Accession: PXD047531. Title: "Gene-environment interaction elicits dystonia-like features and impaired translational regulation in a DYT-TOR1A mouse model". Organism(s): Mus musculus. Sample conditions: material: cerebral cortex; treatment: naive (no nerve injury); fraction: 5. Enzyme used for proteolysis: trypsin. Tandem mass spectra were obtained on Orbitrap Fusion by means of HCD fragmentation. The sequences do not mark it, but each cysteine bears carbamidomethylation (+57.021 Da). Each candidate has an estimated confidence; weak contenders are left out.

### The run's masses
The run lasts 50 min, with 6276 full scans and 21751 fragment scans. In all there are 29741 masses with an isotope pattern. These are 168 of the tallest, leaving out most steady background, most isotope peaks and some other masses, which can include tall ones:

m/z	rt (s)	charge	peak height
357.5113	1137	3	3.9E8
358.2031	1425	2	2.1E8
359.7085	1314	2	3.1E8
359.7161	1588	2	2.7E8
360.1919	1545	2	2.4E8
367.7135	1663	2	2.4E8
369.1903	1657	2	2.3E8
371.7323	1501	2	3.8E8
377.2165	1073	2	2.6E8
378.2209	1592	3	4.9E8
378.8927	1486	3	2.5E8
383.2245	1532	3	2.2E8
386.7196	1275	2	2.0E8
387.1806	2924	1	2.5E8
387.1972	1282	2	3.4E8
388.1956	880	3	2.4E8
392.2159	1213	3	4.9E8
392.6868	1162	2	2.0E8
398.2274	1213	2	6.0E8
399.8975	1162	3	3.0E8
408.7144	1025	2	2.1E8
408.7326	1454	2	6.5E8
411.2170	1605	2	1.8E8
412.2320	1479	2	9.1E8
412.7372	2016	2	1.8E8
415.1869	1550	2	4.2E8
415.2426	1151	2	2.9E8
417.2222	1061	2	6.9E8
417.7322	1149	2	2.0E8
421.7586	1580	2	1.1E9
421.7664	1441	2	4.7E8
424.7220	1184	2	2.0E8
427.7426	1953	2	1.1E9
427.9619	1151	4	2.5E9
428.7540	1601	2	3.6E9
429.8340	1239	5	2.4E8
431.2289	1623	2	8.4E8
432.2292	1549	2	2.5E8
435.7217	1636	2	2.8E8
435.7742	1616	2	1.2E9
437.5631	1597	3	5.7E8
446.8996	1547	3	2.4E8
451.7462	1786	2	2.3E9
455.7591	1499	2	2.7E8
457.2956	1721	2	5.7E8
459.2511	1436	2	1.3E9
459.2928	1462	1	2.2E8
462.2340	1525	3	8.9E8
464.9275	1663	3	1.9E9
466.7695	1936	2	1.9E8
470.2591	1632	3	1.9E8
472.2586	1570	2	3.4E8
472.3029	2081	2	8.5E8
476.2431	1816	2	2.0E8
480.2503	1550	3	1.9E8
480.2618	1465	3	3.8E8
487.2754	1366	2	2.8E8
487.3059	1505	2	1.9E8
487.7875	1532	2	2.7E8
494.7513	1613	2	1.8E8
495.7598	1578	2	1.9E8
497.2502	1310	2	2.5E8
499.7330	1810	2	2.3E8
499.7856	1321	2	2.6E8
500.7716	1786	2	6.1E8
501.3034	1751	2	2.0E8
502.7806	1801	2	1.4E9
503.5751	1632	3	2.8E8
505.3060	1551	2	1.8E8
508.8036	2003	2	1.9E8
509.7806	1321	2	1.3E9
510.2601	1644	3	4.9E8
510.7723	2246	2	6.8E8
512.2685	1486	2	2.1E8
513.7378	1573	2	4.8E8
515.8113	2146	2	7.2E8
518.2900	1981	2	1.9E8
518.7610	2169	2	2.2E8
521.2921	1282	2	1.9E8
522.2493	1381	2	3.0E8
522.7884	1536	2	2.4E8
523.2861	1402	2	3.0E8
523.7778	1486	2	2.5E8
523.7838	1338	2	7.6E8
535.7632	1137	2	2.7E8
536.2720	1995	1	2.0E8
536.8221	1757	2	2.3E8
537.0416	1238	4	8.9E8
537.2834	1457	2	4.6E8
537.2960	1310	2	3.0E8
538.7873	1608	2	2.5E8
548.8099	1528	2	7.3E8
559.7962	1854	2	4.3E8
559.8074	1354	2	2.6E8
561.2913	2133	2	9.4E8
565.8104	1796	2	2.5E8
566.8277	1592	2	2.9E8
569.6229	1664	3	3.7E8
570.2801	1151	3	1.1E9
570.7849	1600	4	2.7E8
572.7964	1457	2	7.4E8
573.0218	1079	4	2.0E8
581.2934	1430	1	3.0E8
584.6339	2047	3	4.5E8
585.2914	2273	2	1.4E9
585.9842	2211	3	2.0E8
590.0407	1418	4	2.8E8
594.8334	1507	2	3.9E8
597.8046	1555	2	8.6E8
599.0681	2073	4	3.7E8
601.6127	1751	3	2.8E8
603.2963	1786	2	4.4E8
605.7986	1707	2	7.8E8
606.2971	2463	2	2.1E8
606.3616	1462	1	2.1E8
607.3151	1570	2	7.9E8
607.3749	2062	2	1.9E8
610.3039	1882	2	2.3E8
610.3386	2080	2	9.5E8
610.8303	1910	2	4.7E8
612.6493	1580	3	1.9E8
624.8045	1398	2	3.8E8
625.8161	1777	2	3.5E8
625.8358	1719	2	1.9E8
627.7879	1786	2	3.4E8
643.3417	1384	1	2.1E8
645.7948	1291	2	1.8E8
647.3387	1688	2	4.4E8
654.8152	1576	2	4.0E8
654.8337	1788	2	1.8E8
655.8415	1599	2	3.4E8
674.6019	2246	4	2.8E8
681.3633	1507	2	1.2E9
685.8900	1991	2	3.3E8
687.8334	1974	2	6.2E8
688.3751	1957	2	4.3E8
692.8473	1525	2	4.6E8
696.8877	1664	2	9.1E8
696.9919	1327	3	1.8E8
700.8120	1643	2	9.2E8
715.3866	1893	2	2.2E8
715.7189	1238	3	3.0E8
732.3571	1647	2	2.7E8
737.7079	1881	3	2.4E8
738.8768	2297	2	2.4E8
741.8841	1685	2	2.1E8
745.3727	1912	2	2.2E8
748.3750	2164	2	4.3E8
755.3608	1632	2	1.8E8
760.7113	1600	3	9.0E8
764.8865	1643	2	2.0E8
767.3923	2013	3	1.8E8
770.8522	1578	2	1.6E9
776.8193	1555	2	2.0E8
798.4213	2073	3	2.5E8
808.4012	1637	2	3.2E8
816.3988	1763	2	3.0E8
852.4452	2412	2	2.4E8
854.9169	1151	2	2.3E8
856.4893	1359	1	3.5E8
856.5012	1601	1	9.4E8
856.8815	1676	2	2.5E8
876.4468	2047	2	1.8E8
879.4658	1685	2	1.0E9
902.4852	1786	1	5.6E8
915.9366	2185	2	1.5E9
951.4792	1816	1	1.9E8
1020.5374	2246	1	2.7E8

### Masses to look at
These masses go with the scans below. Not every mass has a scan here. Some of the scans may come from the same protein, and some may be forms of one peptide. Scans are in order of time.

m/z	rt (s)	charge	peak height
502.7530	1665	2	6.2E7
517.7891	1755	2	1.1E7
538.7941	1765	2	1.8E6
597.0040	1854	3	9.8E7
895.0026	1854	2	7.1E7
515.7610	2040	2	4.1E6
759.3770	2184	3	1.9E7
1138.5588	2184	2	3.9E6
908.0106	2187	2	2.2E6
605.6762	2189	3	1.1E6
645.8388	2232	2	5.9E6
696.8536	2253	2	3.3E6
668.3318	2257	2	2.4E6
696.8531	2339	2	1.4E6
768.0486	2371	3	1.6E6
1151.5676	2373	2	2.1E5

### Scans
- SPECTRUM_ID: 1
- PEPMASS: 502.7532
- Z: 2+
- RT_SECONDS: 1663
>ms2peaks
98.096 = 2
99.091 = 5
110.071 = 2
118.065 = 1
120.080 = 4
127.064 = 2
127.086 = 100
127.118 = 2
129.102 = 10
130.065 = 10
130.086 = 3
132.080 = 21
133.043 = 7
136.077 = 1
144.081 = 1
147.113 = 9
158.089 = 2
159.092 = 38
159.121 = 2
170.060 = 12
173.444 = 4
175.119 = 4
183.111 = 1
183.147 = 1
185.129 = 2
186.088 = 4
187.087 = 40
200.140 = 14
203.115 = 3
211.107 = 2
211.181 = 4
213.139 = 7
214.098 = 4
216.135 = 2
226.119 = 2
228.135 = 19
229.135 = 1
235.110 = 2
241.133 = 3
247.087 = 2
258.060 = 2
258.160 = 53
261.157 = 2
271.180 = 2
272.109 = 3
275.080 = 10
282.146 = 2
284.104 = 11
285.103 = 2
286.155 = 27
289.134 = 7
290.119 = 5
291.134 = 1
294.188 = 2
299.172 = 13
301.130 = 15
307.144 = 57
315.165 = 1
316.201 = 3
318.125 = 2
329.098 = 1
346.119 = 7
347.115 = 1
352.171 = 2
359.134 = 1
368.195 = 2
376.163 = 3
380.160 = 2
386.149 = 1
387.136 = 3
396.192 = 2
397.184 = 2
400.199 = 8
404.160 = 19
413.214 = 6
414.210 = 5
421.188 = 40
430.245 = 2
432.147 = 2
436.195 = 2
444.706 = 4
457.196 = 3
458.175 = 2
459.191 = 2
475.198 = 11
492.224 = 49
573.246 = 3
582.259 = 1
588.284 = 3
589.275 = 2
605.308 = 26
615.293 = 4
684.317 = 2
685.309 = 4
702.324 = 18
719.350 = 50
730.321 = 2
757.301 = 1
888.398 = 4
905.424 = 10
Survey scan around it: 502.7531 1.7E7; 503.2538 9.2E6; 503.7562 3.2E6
Top candidate: VWNLANCK
How sure: 0.99
What each peak is: 129.102 -> y1-H2O, 130.086 -> y1-NH3, 133.043 -> immonium C(cam), 147.113 -> y1, 159.092 -> immonium W, 185.129 -> internal-LA, 186.088 -> internal-AN, 200.140 -> internal-NL-CO, 228.135 -> internal-NL, 247.087 -> internal-NC-CO, 258.160 -> a2, 275.080 -> internal-NC, 286.155 -> b2, 289.134 -> y2-H2O, 290.119 -> y2-NH3, 299.172 -> internal-NLA, 301.130 -> internal-WN, 307.144 -> y2, 346.119 -> internal-ANC, 400.199 -> b3, 404.160 -> y3-NH3, 413.214 -> internal-NLAN, 421.188 -> y3, 444.706 -> y7-NH3++, 475.198 -> y4-NH3, 492.224 -> y4, 588.284 -> y5-NH3, 605.308 -> y5, 702.324 -> y6-NH3, 719.350 -> y6, 888.398 -> y7-NH3, 905.424 -> y7

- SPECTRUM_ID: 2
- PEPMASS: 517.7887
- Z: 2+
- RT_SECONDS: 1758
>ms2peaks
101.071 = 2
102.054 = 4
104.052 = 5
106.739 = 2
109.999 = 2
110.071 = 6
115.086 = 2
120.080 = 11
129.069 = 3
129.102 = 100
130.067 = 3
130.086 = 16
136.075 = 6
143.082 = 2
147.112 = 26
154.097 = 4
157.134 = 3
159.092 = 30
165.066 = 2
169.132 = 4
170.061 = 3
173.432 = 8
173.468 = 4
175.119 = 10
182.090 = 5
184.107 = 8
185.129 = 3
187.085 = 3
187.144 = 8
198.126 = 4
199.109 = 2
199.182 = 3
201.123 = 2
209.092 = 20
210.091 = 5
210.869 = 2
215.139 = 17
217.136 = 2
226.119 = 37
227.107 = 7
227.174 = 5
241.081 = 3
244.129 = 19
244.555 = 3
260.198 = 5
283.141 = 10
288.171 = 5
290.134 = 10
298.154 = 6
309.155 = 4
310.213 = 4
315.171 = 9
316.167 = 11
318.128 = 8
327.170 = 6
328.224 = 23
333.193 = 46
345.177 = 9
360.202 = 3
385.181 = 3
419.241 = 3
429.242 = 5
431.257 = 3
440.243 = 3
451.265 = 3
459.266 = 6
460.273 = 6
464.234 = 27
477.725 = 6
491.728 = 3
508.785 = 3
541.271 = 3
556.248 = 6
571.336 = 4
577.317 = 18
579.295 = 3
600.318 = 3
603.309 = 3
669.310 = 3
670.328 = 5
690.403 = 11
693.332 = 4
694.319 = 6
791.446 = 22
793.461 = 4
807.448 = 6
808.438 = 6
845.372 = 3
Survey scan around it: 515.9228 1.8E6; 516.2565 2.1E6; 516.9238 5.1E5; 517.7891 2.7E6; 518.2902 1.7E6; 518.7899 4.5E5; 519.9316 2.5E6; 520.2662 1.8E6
Top candidate: DKTIIMWK
How sure: 0.99
What each peak is: 104.052 -> immonium M, 129.102 -> y1-H2O, 130.086 -> y1-NH3, 147.112 -> y1, 159.092 -> immonium W, 187.144 -> internal-TI-CO, 199.182 -> internal-II-CO, 215.139 -> internal-TI, 226.119 -> b2-H2O, 227.107 -> b2-NH3, 227.174 -> internal-II, 244.129 -> b2, 290.134 -> internal-MW-CO, 310.213 -> internal-TII-H2O, 316.167 -> y2-NH3, 318.128 -> internal-MW, 327.170 -> b3-H2O, 328.224 -> internal-TII, 333.193 -> y2, 345.177 -> b3, 440.243 -> b4-H2O, 451.265 -> y7-H2O++, 459.266 -> internal-TIIM, 460.273 -> y7++, 464.234 -> y3, 508.785 -> precursor-H2O++, 571.336 -> b5, 577.317 -> y4, 690.403 -> y5, 791.446 -> y6

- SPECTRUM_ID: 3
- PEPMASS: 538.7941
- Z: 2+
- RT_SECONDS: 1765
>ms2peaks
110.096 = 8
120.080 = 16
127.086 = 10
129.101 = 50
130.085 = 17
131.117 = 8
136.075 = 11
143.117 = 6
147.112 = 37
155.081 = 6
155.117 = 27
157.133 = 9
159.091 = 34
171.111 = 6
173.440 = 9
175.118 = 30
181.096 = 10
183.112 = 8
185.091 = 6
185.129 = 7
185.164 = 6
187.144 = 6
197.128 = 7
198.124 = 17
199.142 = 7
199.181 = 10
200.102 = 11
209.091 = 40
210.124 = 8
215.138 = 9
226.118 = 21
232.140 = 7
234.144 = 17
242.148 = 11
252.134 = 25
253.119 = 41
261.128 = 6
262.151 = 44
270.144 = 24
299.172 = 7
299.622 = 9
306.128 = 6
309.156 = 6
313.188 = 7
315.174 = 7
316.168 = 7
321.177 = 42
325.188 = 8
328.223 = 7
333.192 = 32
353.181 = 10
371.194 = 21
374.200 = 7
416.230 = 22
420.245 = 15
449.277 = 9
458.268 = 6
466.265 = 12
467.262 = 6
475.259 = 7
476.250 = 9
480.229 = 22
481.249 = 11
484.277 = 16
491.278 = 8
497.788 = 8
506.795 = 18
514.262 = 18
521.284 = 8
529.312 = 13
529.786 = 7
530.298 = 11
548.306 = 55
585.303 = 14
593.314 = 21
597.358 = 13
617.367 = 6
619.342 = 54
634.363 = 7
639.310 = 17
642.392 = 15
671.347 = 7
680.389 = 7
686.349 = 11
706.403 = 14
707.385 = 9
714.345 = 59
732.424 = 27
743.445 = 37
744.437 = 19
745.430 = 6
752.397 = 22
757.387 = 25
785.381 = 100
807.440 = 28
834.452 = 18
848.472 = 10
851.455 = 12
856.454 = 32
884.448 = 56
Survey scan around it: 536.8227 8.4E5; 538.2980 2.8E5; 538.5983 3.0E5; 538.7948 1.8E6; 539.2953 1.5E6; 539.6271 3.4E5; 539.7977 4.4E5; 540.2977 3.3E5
Top candidate: [Delta:H(2)C(2)]-DKTIIM[Oxidation]WK
How sure: 0.85
What each peak is: 129.101 -> y1-H2O, 130.085 -> y1-NH3, 147.112 -> y1, 159.091 -> immonium W, 242.148 -> a2, 252.134 -> b2-H2O, 253.119 -> b2-NH3, 270.144 -> b2, 316.168 -> y2-NH3, 328.223 -> internal-TII, 333.192 -> y2, 353.181 -> b3-H2O, 371.194 -> b3, 416.230 -> y3-CH4SO, 466.265 -> b4-H2O, 475.259 -> internal-TIIM[Oxidation], 480.229 -> y3, 484.277 -> b4, 506.795 -> precursor-CH4SO++, 529.312 -> y4-CH4SO, 529.786 -> precursor-H2O++, 593.314 -> y4, 597.358 -> b5, 706.403 -> y5, 743.445 -> y6-CH4SO, 807.440 -> y6

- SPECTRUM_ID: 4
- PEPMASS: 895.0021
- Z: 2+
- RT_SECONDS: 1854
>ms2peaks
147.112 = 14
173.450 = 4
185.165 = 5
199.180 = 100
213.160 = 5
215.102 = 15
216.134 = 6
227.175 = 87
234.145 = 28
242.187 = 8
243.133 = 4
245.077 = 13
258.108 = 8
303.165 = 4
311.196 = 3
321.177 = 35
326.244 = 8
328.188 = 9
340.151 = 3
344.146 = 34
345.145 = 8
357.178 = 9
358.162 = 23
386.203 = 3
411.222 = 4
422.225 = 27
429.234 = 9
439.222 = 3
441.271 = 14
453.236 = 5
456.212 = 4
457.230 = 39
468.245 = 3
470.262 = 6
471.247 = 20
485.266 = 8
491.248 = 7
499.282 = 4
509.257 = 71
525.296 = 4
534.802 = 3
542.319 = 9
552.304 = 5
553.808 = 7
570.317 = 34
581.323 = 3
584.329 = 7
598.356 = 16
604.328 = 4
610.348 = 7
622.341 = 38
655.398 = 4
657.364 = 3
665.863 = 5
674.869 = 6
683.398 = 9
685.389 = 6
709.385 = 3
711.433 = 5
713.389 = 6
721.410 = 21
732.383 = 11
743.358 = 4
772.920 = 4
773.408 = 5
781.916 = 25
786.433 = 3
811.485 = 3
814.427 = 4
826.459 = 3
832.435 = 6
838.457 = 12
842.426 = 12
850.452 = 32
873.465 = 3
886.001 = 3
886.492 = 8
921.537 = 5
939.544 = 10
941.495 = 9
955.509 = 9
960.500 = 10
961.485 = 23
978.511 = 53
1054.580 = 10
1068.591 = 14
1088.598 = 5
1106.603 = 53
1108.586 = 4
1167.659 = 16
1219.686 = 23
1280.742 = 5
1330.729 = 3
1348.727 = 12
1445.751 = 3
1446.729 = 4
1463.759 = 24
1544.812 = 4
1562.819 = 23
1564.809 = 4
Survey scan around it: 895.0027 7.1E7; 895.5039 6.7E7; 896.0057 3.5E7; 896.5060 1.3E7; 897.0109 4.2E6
Top candidate: IIVDELKQEVISTSSK
How sure: 0.99
What each peak is: 147.112 -> y1, 185.165 -> internal-IV-CO, 199.180 -> a2, 213.160 -> internal-IV, 215.102 -> internal-VD, 216.134 -> y2-H2O, 227.175 -> b2, 234.145 -> y2, 242.187 -> internal-LK, 243.133 -> internal-EL, 245.077 -> internal-DE, 258.108 -> internal-QE, 303.165 -> y3-H2O, 321.177 -> y3, 326.244 -> b3, 328.188 -> internal-IVD, 340.151 -> internal-DEL-H2O, 344.146 -> internal-VDE, 357.178 -> internal-QEV, 358.162 -> internal-DEL, 386.203 -> internal-KQE, 422.225 -> y4, 429.234 -> internal-EVIS, 441.271 -> b4, 457.230 -> internal-IVDE, 470.262 -> internal-QEVI, 491.248 -> y5-H2O, 509.257 -> y5, 534.802 -> b9++, 542.319 -> a5, 552.304 -> b5-H2O, 553.808 -> y10++, 570.317 -> b5, 584.329 -> b10++, 604.328 -> y6-H2O, 610.348 -> y11++, 622.341 -> y6, 655.398 -> a6, 665.863 -> y12-H2O++, 674.869 -> y12++, 683.398 -> b6, 721.410 -> y7, 732.383 -> y13++, 772.920 -> y14-H2O++, 773.408 -> y14-NH3++, 781.916 -> y14++, 811.485 -> b7, 832.435 -> y8-H2O, 838.457 -> y15++, 850.452 -> y8, 886.001 -> precursor-H2O++, 886.492 -> precursor-NH3++, 921.537 -> b8-H2O, 939.544 -> b8, 960.500 -> y9-H2O, 961.485 -> y9-NH3, 978.511 -> y9, 1068.591 -> b9, 1088.598 -> y10-H2O, 1106.603 -> y10, 1167.659 -> b10, 1219.686 -> y11, 1280.742 -> b11, 1330.729 -> y12-H2O, 1348.727 -> y12, 1445.751 -> y13-H2O, 1446.729 -> y13-NH3, 1463.759 -> y13, 1544.812 -> y14-H2O, 1562.819 -> y14

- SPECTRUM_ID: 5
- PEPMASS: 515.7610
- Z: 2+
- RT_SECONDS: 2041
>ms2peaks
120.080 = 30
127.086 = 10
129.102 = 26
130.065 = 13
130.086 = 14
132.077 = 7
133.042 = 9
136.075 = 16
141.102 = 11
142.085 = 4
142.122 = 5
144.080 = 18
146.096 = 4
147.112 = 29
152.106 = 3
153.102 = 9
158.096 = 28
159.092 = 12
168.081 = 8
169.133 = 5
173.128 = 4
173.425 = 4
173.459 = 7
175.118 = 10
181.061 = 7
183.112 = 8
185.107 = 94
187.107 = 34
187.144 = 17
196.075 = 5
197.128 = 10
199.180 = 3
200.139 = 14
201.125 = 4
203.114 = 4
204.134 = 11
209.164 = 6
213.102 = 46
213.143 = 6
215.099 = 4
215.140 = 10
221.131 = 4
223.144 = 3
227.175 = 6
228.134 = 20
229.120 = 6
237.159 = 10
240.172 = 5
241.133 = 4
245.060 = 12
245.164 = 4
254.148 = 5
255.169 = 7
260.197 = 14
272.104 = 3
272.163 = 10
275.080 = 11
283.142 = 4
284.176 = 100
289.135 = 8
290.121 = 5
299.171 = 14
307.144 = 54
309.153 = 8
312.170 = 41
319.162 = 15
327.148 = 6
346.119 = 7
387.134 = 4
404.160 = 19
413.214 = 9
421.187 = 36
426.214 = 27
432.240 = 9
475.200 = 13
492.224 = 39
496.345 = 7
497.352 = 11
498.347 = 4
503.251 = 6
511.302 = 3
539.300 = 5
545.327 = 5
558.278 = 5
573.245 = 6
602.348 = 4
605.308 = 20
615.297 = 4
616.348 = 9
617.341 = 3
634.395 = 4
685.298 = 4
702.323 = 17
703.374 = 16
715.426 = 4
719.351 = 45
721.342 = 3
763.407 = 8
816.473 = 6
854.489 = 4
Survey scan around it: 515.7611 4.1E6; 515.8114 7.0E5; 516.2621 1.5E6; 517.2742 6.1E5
Compared with scan 1, this peptide measures about 26.02 Da heavier. The peaks in common include that scan's y1, y2, y3, y4, y5 and y6. Moved by the same mass: scan 1's b2 to 312.170, b3 to 426.214.
Top candidate: [Delta:H(2)C(2)]-VWNLANCK
How sure: 0.85
What each peak is: 129.102 -> y1-H2O, 130.086 -> y1-NH3, 133.042 -> immonium C(cam), 147.112 -> y1, 159.092 -> immonium W, 284.176 -> a2, 289.135 -> y2-H2O, 290.121 -> y2-NH3, 299.171 -> internal-NLA, 307.144 -> y2, 312.170 -> b2, 346.119 -> internal-ANC, 404.160 -> y3-NH3, 413.214 -> internal-NLAN, 421.187 -> y3, 426.214 -> b3, 475.200 -> y4-NH3, 492.224 -> y4, 511.302 -> a4, 539.300 -> b4, 605.308 -> y5, 702.323 -> y6-NH3, 719.351 -> y6

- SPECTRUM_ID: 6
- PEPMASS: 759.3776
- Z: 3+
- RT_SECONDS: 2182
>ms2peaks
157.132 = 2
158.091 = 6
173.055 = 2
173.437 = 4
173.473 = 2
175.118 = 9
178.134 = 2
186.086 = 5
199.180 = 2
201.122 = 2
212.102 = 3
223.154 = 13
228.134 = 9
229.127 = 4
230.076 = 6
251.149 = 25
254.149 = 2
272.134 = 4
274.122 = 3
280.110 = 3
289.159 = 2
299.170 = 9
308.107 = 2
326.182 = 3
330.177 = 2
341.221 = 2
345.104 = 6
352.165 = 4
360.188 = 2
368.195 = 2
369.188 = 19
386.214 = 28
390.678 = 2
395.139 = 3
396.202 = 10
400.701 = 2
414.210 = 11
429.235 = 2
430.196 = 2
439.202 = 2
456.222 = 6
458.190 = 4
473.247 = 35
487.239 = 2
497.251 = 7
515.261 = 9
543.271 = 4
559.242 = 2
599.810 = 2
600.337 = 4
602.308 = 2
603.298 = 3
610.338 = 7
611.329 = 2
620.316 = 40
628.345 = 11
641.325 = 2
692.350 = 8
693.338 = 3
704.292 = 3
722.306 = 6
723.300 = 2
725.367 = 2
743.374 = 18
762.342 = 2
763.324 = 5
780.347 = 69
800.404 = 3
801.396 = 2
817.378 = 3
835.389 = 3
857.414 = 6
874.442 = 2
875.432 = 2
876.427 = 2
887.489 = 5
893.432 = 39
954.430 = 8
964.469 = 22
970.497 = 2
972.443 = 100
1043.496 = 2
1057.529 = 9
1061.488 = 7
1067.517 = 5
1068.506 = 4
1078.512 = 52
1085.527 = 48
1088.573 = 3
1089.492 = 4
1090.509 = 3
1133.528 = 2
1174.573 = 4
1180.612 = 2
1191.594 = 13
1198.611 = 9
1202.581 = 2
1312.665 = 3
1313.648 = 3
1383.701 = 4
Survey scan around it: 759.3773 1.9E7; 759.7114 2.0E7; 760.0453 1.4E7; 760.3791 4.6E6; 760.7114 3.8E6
Top candidate: HLYTLDGGDIINALCFSPNR
How sure: 0.99
What each peak is: 158.091 -> y1-NH3, 173.055 -> internal-DG, 175.118 -> y1, 186.086 -> internal-NA, 212.102 -> internal-PN, 223.154 -> a2, 228.134 -> internal-IN, 230.076 -> internal-DGG, 251.149 -> b2, 272.134 -> y2-NH3, 274.122 -> internal-LC, 280.110 -> internal-CF-CO, 289.159 -> y2, 299.170 -> internal-INA, 308.107 -> internal-CF, 341.221 -> internal-IIN, 345.104 -> internal-DGGD, 369.188 -> y3-NH3, 386.214 -> y3, 390.678 -> y6++, 395.139 -> internal-CFS, 396.202 -> b3-H2O, 400.701 -> b7++, 414.210 -> b3, 456.222 -> y4-NH3, 473.247 -> y4, 497.251 -> b4-H2O, 515.261 -> b4, 543.271 -> b10++, 599.810 -> b11++, 602.308 -> y5-H2O, 610.338 -> b5-H2O, 620.316 -> y5, 628.345 -> b5, 692.350 -> b13++, 725.367 -> b6-H2O, 743.374 -> b6, 762.342 -> y6-H2O, 763.324 -> y6-NH3, 780.347 -> y6, 857.414 -> b8, 893.432 -> y7, 954.430 -> b9-H2O, 964.469 -> y8, 972.443 -> b9, 1057.529 -> a10, 1061.488 -> y9-NH3, 1067.517 -> b10-H2O, 1078.512 -> y9, 1085.527 -> b10, 1174.573 -> y10-NH3, 1191.594 -> y10, 1198.611 -> b11, 1312.665 -> b12, 1383.701 -> b13

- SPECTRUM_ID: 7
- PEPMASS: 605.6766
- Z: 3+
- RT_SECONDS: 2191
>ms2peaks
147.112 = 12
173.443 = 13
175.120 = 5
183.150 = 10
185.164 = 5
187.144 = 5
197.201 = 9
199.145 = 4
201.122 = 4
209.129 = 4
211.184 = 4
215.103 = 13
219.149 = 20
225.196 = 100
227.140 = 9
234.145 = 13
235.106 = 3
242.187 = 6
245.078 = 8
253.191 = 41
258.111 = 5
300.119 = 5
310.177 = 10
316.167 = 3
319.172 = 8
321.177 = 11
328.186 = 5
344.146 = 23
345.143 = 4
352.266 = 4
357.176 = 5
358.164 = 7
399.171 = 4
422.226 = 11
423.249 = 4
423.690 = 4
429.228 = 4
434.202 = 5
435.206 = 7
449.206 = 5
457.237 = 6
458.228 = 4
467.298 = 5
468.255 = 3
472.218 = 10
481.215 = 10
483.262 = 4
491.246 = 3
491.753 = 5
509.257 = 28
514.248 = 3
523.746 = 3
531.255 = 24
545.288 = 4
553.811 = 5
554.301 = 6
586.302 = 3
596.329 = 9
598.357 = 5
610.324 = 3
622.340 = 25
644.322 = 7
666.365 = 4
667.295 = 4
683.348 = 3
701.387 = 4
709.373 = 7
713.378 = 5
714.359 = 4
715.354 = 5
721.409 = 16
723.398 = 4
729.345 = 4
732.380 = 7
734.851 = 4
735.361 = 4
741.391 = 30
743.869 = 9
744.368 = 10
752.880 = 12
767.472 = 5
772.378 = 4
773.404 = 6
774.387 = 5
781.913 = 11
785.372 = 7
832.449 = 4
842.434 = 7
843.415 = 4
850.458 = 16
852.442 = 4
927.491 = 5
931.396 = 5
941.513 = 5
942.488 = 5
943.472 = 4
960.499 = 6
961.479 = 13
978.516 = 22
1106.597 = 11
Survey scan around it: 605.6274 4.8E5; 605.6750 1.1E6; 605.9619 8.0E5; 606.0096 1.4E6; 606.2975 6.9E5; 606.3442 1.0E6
Relative to scan 4, the neutral mass is about 26.02 Da heavier. Shared peaks include scan 4's y6, y7, y8, y9, y10, y10++, y13++ and y14++. Moved by the same mass: that scan's b2 to 253.191, b3 to 352.266, b5 to 596.329.
Top candidate: [Delta:H(2)C(2)]-IIVDELKQEVISTSSK
How sure: 0.85
What each peak is: 147.112 -> y1, 201.122 -> internal-IS, 215.103 -> internal-VD, 225.196 -> a2, 234.145 -> y2, 242.187 -> internal-LK, 245.078 -> internal-DE, 253.191 -> b2, 258.111 -> internal-QE, 321.177 -> y3, 328.186 -> internal-IVD, 344.146 -> internal-VDE, 352.266 -> b3, 357.176 -> internal-QEV, 358.164 -> internal-DEL, 422.226 -> y4, 491.246 -> y5-H2O, 509.257 -> y5, 545.288 -> y10-NH3++, 553.811 -> y10++, 596.329 -> b5, 622.340 -> y6, 666.365 -> y12-NH3++, 721.409 -> y7, 732.380 -> y13++, 773.404 -> y14-NH3++, 781.913 -> y14++, 832.449 -> y8-H2O, 850.458 -> y8, 960.499 -> y9-H2O, 961.479 -> y9-NH3, 978.516 -> y9, 1106.597 -> y10

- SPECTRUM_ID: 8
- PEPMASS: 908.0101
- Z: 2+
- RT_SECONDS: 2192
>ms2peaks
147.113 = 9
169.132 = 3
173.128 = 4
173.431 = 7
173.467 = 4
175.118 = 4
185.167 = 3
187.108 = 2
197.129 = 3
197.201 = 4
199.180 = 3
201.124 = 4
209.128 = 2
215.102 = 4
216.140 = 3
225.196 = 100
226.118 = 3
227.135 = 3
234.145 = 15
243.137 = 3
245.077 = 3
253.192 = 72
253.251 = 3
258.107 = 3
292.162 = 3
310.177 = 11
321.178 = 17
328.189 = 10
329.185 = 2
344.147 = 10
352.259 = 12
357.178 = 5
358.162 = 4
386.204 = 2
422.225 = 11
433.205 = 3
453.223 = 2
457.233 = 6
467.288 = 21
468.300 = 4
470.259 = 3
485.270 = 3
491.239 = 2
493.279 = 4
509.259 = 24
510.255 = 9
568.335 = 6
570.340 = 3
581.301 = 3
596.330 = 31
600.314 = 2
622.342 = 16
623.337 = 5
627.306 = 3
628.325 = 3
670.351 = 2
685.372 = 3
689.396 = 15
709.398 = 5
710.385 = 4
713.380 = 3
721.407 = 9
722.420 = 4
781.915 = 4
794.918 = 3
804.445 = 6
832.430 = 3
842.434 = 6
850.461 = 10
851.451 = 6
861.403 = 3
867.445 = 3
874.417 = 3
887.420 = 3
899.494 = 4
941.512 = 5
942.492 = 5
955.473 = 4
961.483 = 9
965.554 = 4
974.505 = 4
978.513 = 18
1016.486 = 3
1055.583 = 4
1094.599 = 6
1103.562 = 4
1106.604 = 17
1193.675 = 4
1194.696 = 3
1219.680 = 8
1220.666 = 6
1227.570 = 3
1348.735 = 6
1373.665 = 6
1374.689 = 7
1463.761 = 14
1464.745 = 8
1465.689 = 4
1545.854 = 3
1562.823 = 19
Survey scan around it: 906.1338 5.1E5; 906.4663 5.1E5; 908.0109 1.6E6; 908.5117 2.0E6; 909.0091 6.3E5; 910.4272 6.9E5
Same neutral mass as scan 7, in a different charge state and at about the same time. Shared peaks include scan 7's y4, y5, y6, y7, y8, y9, y10 and y14++.
Top candidate: [Delta:H(2)C(2)]-IIVDELKQEVISTSSK
How sure: 0.90
What each peak is: 147.113 -> y1, 173.128 -> internal-IS-CO, 187.108 -> internal-VD-CO, 201.124 -> internal-IS, 215.102 -> internal-VD, 225.196 -> a2, 234.145 -> y2, 245.077 -> internal-DE, 253.192 -> b2, 258.107 -> internal-QE, 321.178 -> y3, 328.189 -> internal-IVD, 344.147 -> internal-VDE, 352.259 -> b3, 357.178 -> internal-QEV, 358.162 -> internal-DEL, 386.204 -> internal-KQE, 422.225 -> y4, 457.233 -> internal-IVDE, 467.288 -> b4, 470.259 -> internal-QEVI, 485.270 -> internal-KQEV, 491.239 -> y5-H2O, 509.259 -> y5, 568.335 -> a5, 596.330 -> b5, 622.342 -> y6, 721.407 -> y7, 781.915 -> y14++, 850.461 -> y8, 899.494 -> precursor-NH3++, 961.483 -> y9-NH3, 978.513 -> y9, 1094.599 -> b9, 1106.604 -> y10, 1193.675 -> b10, 1219.680 -> y11, 1348.735 -> y12, 1463.761 -> y13, 1562.823 -> y14

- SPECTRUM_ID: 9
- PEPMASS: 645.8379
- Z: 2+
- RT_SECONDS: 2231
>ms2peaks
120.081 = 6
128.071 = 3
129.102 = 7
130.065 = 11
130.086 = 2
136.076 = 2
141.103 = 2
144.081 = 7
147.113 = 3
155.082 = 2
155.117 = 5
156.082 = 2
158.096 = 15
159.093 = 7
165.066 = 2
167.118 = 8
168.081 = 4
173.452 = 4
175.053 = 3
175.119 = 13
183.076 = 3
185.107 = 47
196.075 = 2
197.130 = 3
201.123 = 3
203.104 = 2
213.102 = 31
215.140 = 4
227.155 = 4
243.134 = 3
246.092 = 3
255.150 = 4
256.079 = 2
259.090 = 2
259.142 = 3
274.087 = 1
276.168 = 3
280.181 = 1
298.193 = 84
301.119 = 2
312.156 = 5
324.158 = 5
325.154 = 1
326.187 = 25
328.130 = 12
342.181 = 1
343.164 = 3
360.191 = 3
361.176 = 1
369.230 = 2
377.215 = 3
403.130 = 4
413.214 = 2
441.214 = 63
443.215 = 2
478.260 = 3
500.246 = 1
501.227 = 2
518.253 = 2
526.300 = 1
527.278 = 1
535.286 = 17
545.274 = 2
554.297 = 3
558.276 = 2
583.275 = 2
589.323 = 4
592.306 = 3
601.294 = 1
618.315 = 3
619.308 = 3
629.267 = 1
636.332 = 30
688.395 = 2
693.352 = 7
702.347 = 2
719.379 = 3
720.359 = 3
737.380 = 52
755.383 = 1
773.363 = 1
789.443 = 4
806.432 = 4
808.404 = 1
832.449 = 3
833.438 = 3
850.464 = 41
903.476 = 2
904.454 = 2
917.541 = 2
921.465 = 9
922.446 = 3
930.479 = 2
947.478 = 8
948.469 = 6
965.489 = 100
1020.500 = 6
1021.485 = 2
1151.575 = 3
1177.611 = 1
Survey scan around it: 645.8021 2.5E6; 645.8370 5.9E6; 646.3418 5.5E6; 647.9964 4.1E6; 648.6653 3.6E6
Top candidate: [Delta:H(2)C(2)]-LWDLTTGTTTR
How sure: 0.90
What each peak is: 159.093 -> immonium W, 175.119 -> y1, 197.130 -> internal-LT-H2O, 203.104 -> internal-TT, 215.140 -> internal-LT, 259.142 -> y2-NH3, 276.168 -> y2, 298.193 -> a2, 326.187 -> b2, 360.191 -> y3-NH3, 377.215 -> y3, 413.214 -> a3, 441.214 -> b3, 478.260 -> y4, 518.253 -> y5-NH3, 526.300 -> a4, 535.286 -> y5, 554.297 -> b4, 618.315 -> y6-H2O, 619.308 -> y6-NH3, 636.332 -> y6, 720.359 -> y7-NH3, 737.380 -> y7, 832.449 -> y8-H2O, 833.438 -> y8-NH3, 850.464 -> y8, 947.478 -> y9-H2O, 948.469 -> y9-NH3, 965.489 -> y9, 1151.575 -> y10

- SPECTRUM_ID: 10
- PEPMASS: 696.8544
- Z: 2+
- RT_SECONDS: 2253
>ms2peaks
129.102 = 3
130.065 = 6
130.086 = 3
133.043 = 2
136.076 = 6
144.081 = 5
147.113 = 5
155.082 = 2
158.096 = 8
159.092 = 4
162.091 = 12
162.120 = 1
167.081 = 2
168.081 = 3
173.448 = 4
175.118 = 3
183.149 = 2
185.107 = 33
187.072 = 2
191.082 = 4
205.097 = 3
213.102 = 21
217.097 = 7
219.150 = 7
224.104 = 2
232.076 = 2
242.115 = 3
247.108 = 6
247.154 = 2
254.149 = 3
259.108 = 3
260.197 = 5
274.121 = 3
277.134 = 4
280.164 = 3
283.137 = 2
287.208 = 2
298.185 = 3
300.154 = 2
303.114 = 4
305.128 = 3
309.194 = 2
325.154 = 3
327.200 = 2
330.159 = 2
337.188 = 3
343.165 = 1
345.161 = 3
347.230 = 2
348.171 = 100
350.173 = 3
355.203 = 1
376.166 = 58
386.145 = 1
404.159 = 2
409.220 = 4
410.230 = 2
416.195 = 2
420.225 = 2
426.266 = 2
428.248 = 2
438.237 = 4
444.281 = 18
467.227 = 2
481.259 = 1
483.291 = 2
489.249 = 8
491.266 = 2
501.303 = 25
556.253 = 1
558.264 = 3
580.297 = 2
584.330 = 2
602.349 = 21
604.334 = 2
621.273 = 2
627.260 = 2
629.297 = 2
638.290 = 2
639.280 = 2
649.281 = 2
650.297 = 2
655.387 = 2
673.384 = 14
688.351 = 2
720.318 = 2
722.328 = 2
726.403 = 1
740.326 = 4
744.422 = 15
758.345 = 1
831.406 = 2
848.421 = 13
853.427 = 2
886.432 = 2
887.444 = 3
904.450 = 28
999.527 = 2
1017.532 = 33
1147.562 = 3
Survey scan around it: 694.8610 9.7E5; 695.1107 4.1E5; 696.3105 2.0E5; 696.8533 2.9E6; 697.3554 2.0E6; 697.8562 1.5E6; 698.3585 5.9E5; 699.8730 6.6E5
Top candidate: [Delta:H(2)C(2)]-YWLCAATGPSIK
How sure: 0.85
What each peak is: 129.102 -> y1-H2O, 130.086 -> y1-NH3, 133.043 -> immonium C(cam), 136.076 -> immonium Y, 147.113 -> y1, 155.082 -> internal-GP, 159.092 -> immonium W, 162.091 -> a1, 224.104 -> internal-GPS-H2O, 232.076 -> internal-CA, 242.115 -> internal-GPS, 260.197 -> y2, 274.121 -> internal-LC, 303.114 -> internal-CAA, 345.161 -> internal-LCA, 347.230 -> y3, 348.171 -> a2, 376.166 -> b2, 404.159 -> internal-CAAT, 416.195 -> internal-LCAA, 426.266 -> y4-H2O, 444.281 -> y4, 483.291 -> y5-H2O, 489.249 -> b3, 501.303 -> y5, 602.349 -> y6, 649.281 -> b4, 673.384 -> y7, 720.318 -> b5, 744.422 -> y8, 904.450 -> y9, 999.527 -> y10-H2O, 1017.532 -> y10

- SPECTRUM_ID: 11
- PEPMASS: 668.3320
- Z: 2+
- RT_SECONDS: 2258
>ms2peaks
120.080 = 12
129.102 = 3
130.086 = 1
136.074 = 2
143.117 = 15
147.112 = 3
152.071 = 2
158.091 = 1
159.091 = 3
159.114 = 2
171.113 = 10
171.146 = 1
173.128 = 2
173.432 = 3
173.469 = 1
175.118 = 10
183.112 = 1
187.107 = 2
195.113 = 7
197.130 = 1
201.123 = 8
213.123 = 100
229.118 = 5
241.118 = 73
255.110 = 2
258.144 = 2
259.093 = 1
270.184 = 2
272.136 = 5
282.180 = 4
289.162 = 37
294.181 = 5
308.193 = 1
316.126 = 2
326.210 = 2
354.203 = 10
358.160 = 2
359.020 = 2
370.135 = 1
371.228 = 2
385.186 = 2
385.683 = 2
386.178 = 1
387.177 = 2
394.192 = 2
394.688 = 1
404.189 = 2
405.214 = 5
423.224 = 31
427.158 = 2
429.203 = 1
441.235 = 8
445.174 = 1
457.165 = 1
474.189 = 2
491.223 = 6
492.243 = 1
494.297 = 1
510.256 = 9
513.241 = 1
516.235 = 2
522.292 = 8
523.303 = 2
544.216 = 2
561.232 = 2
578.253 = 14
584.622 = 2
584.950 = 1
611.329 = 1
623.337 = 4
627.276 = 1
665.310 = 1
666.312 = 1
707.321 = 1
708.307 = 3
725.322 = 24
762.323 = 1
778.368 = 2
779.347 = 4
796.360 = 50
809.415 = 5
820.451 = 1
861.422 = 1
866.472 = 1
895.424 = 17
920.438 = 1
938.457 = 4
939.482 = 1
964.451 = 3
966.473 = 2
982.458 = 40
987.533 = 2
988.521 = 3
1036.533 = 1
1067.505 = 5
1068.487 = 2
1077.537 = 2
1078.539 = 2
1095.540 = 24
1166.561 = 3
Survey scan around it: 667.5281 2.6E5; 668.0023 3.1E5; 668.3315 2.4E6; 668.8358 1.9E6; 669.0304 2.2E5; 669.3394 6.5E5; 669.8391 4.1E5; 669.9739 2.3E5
Top candidate: [Delta:H(2)C(2)]-DVLSVAFSSDNR
How sure: 0.85
What each peak is: 120.080 -> immonium F, 143.117 -> internal-VA-CO, 158.091 -> y1-NH3, 159.114 -> internal-SV-CO, 171.113 -> internal-VA, 173.128 -> internal-LS-CO, 175.118 -> y1, 183.112 -> internal-LS-H2O, 187.107 -> internal-SV, 201.123 -> internal-LS, 213.123 -> a2, 241.118 -> b2, 258.144 -> internal-SVA, 272.136 -> y2-NH3, 289.162 -> y2, 326.210 -> a3, 354.203 -> b3, 371.228 -> internal-LSVA, 386.178 -> y3-H2O, 404.189 -> y3, 405.214 -> internal-SVAF, 423.224 -> b4-H2O, 441.235 -> b4, 474.189 -> y4-NH3, 491.223 -> y4, 522.292 -> b5-H2O, 561.232 -> y5-NH3, 578.253 -> y5, 725.322 -> y6, 796.360 -> y7, 895.424 -> y8, 964.451 -> y9-H2O, 982.458 -> y9, 1077.537 -> y10-H2O, 1078.539 -> y10-H2O isotope, 1095.540 -> y10

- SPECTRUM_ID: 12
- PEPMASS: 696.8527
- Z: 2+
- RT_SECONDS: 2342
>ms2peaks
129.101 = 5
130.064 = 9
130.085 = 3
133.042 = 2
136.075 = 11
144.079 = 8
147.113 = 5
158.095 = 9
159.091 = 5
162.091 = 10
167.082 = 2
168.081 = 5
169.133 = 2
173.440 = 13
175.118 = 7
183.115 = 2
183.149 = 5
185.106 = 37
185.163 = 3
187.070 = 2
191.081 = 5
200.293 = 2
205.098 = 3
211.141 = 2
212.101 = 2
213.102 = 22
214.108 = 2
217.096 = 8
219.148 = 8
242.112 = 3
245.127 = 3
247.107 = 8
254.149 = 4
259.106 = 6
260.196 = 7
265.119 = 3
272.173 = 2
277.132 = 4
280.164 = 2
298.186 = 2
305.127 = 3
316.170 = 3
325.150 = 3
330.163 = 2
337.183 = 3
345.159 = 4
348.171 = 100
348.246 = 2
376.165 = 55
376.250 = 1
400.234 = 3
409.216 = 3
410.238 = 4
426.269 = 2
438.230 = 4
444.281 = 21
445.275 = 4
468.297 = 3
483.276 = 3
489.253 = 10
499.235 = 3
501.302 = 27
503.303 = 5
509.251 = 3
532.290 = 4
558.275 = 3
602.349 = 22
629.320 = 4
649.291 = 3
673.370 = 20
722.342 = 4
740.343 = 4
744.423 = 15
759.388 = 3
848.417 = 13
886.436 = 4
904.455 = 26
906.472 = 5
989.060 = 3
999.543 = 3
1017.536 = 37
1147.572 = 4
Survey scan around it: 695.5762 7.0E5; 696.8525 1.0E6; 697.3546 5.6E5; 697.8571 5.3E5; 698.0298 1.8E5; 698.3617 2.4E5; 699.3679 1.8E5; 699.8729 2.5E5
The same precursor as scan 10. Shared peaks include that scan's y1, y2, y4, y5, y6, y8, y9 and y10.
Top candidate: [Delta:H(2)C(2)]-YWLCAATGPSIK
How sure: 0.80
What each peak is: 129.101 -> y1-H2O, 130.085 -> y1-NH3, 133.042 -> immonium C(cam), 136.075 -> immonium Y, 147.113 -> y1, 159.091 -> immonium W, 162.091 -> a1, 242.112 -> internal-GPS, 260.196 -> y2, 345.159 -> internal-LCA, 348.171 -> a2, 376.165 -> b2, 426.269 -> y4-H2O, 444.281 -> y4, 489.253 -> b3, 501.302 -> y5, 602.349 -> y6, 744.423 -> y8, 886.436 -> y9-H2O, 904.455 -> y9, 1017.536 -> y10

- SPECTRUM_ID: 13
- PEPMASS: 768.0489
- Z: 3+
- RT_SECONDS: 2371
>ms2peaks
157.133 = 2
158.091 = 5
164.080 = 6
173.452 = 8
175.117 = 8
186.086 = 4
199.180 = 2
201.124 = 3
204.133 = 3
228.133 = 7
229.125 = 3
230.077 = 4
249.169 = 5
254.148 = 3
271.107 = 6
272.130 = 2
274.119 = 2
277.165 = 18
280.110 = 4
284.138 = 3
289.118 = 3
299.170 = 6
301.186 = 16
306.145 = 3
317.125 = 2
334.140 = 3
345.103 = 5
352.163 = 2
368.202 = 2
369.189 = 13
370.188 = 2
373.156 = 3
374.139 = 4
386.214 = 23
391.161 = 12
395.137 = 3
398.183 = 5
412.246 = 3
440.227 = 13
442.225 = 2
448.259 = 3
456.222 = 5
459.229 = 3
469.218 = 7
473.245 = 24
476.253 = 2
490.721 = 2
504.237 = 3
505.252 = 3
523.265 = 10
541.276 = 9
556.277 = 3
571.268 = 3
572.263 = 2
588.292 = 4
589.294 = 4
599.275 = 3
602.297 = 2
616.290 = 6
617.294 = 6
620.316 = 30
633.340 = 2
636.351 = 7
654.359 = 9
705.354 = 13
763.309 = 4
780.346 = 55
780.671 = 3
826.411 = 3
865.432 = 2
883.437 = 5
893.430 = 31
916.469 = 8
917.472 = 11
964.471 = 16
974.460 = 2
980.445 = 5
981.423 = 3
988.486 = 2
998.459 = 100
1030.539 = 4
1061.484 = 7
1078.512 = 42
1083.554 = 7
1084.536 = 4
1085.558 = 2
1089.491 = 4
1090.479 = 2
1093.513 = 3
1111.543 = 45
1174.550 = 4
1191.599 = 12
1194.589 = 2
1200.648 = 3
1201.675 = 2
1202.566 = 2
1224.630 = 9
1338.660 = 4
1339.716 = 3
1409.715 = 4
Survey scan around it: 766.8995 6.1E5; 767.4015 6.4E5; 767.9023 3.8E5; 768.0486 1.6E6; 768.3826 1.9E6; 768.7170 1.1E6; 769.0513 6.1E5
Against scan 6, the neutral mass is about 26.01 Da heavier. The peaks in common include that scan's y3, y4, y5, y6, y7, y8, y9 and y10. Moved by the same mass: scan 6's b2 to 277.165, b3 to 440.227, b4 to 541.276, b5 to 654.359, b8 to 883.437.
Top candidate: [Delta:H(2)C(2)]-HLYTLDGGDIINALCFSPNR
How sure: 0.85
What each peak is: 158.091 -> y1-NH3, 164.080 -> b1, 175.117 -> y1, 186.086 -> internal-NA, 228.133 -> internal-IN, 230.077 -> internal-DGG, 249.169 -> a2, 272.130 -> y2-NH3, 277.165 -> b2, 299.170 -> internal-INA, 345.103 -> internal-DGGD, 368.202 -> y3-H2O, 369.189 -> y3-NH3, 386.214 -> y3, 395.137 -> internal-CFS, 440.227 -> b3, 442.225 -> b8++, 456.222 -> y4-NH3, 473.245 -> y4, 490.721 -> b9-H2O++, 523.265 -> b4-H2O, 541.276 -> b4, 556.277 -> b10++, 602.297 -> y5-H2O, 620.316 -> y5, 636.351 -> b5-H2O, 654.359 -> b5, 705.354 -> b13++, 763.309 -> y6-NH3, 780.346 -> y6, 826.411 -> b7, 865.432 -> b8-H2O, 883.437 -> b8, 893.430 -> y7, 964.471 -> y8, 980.445 -> b9-H2O, 998.459 -> b9, 1061.484 -> y9-NH3, 1078.512 -> y9, 1083.554 -> a10, 1093.513 -> b10-H2O, 1111.543 -> b10, 1174.550 -> y10-NH3, 1191.599 -> y10, 1224.630 -> b11, 1338.660 -> b12, 1409.715 -> b13

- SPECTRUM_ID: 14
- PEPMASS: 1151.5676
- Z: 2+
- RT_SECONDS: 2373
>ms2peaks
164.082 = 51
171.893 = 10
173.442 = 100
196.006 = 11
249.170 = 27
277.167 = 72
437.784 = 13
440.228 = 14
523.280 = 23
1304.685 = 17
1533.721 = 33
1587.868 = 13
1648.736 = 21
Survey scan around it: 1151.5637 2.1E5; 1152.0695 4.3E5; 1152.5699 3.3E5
Top candidate: [Delta:H(2)C(2)]-HLYTLDGGDIINALCFSPNR
How sure: 0.40
What each peak is: 164.082 -> b1, 249.170 -> a2, 277.167 -> b2, 440.228 -> b3, 1304.685 -> y11, 1533.721 -> y14

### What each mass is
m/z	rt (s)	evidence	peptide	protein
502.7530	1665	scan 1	VWNLANCK	Rack1
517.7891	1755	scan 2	DKTIIMWK	Rack1
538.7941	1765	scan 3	[Delta:H(2)C(2)]-DKTIIM[Oxidation]WK	Rack1
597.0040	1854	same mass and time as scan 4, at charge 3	IIVDELKQEVISTSSK	Rack1
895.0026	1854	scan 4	IIVDELKQEVISTSSK	Rack1
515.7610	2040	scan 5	[Delta:H(2)C(2)]-VWNLANCK	Rack1
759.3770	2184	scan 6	HLYTLDGGDIINALCFSPNR	Rack1
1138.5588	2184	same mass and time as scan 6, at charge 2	HLYTLDGGDIINALCFSPNR	Rack1
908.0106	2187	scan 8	[Delta:H(2)C(2)]-IIVDELKQEVISTSSK	Rack1
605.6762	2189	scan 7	[Delta:H(2)C(2)]-IIVDELKQEVISTSSK	Rack1
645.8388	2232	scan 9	[Delta:H(2)C(2)]-LWDLTTGTTTR	Rack1
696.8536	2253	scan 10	[Delta:H(2)C(2)]-YWLCAATGPSIK	Rack1
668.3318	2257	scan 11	[Delta:H(2)C(2)]-DVLSVAFSSDNR	Rack1
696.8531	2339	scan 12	[Delta:H(2)C(2)]-YWLCAATGPSIK (uncertain)	Rack1, if the peptide is right
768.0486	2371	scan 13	[Delta:H(2)C(2)]-HLYTLDGGDIINALCFSPNR	Rack1
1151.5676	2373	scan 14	[Delta:H(2)C(2)]-HLYTLDGGDIINALCFSPNR (only a guess)	Rack1, if the peptide is right

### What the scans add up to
- Scans 1, 2, 3, 4, 5, 6, 7, 8, 9, 10, 11 and 13: 7 peptides of Small ribosomal subunit protein RACK1 (Rack1, P68040). These scans cover residues 37-44, 89-99, 107-118, 176-183, 226-257 and 265-280 of its 317 residues. Scans 12 and 14 may belong here too.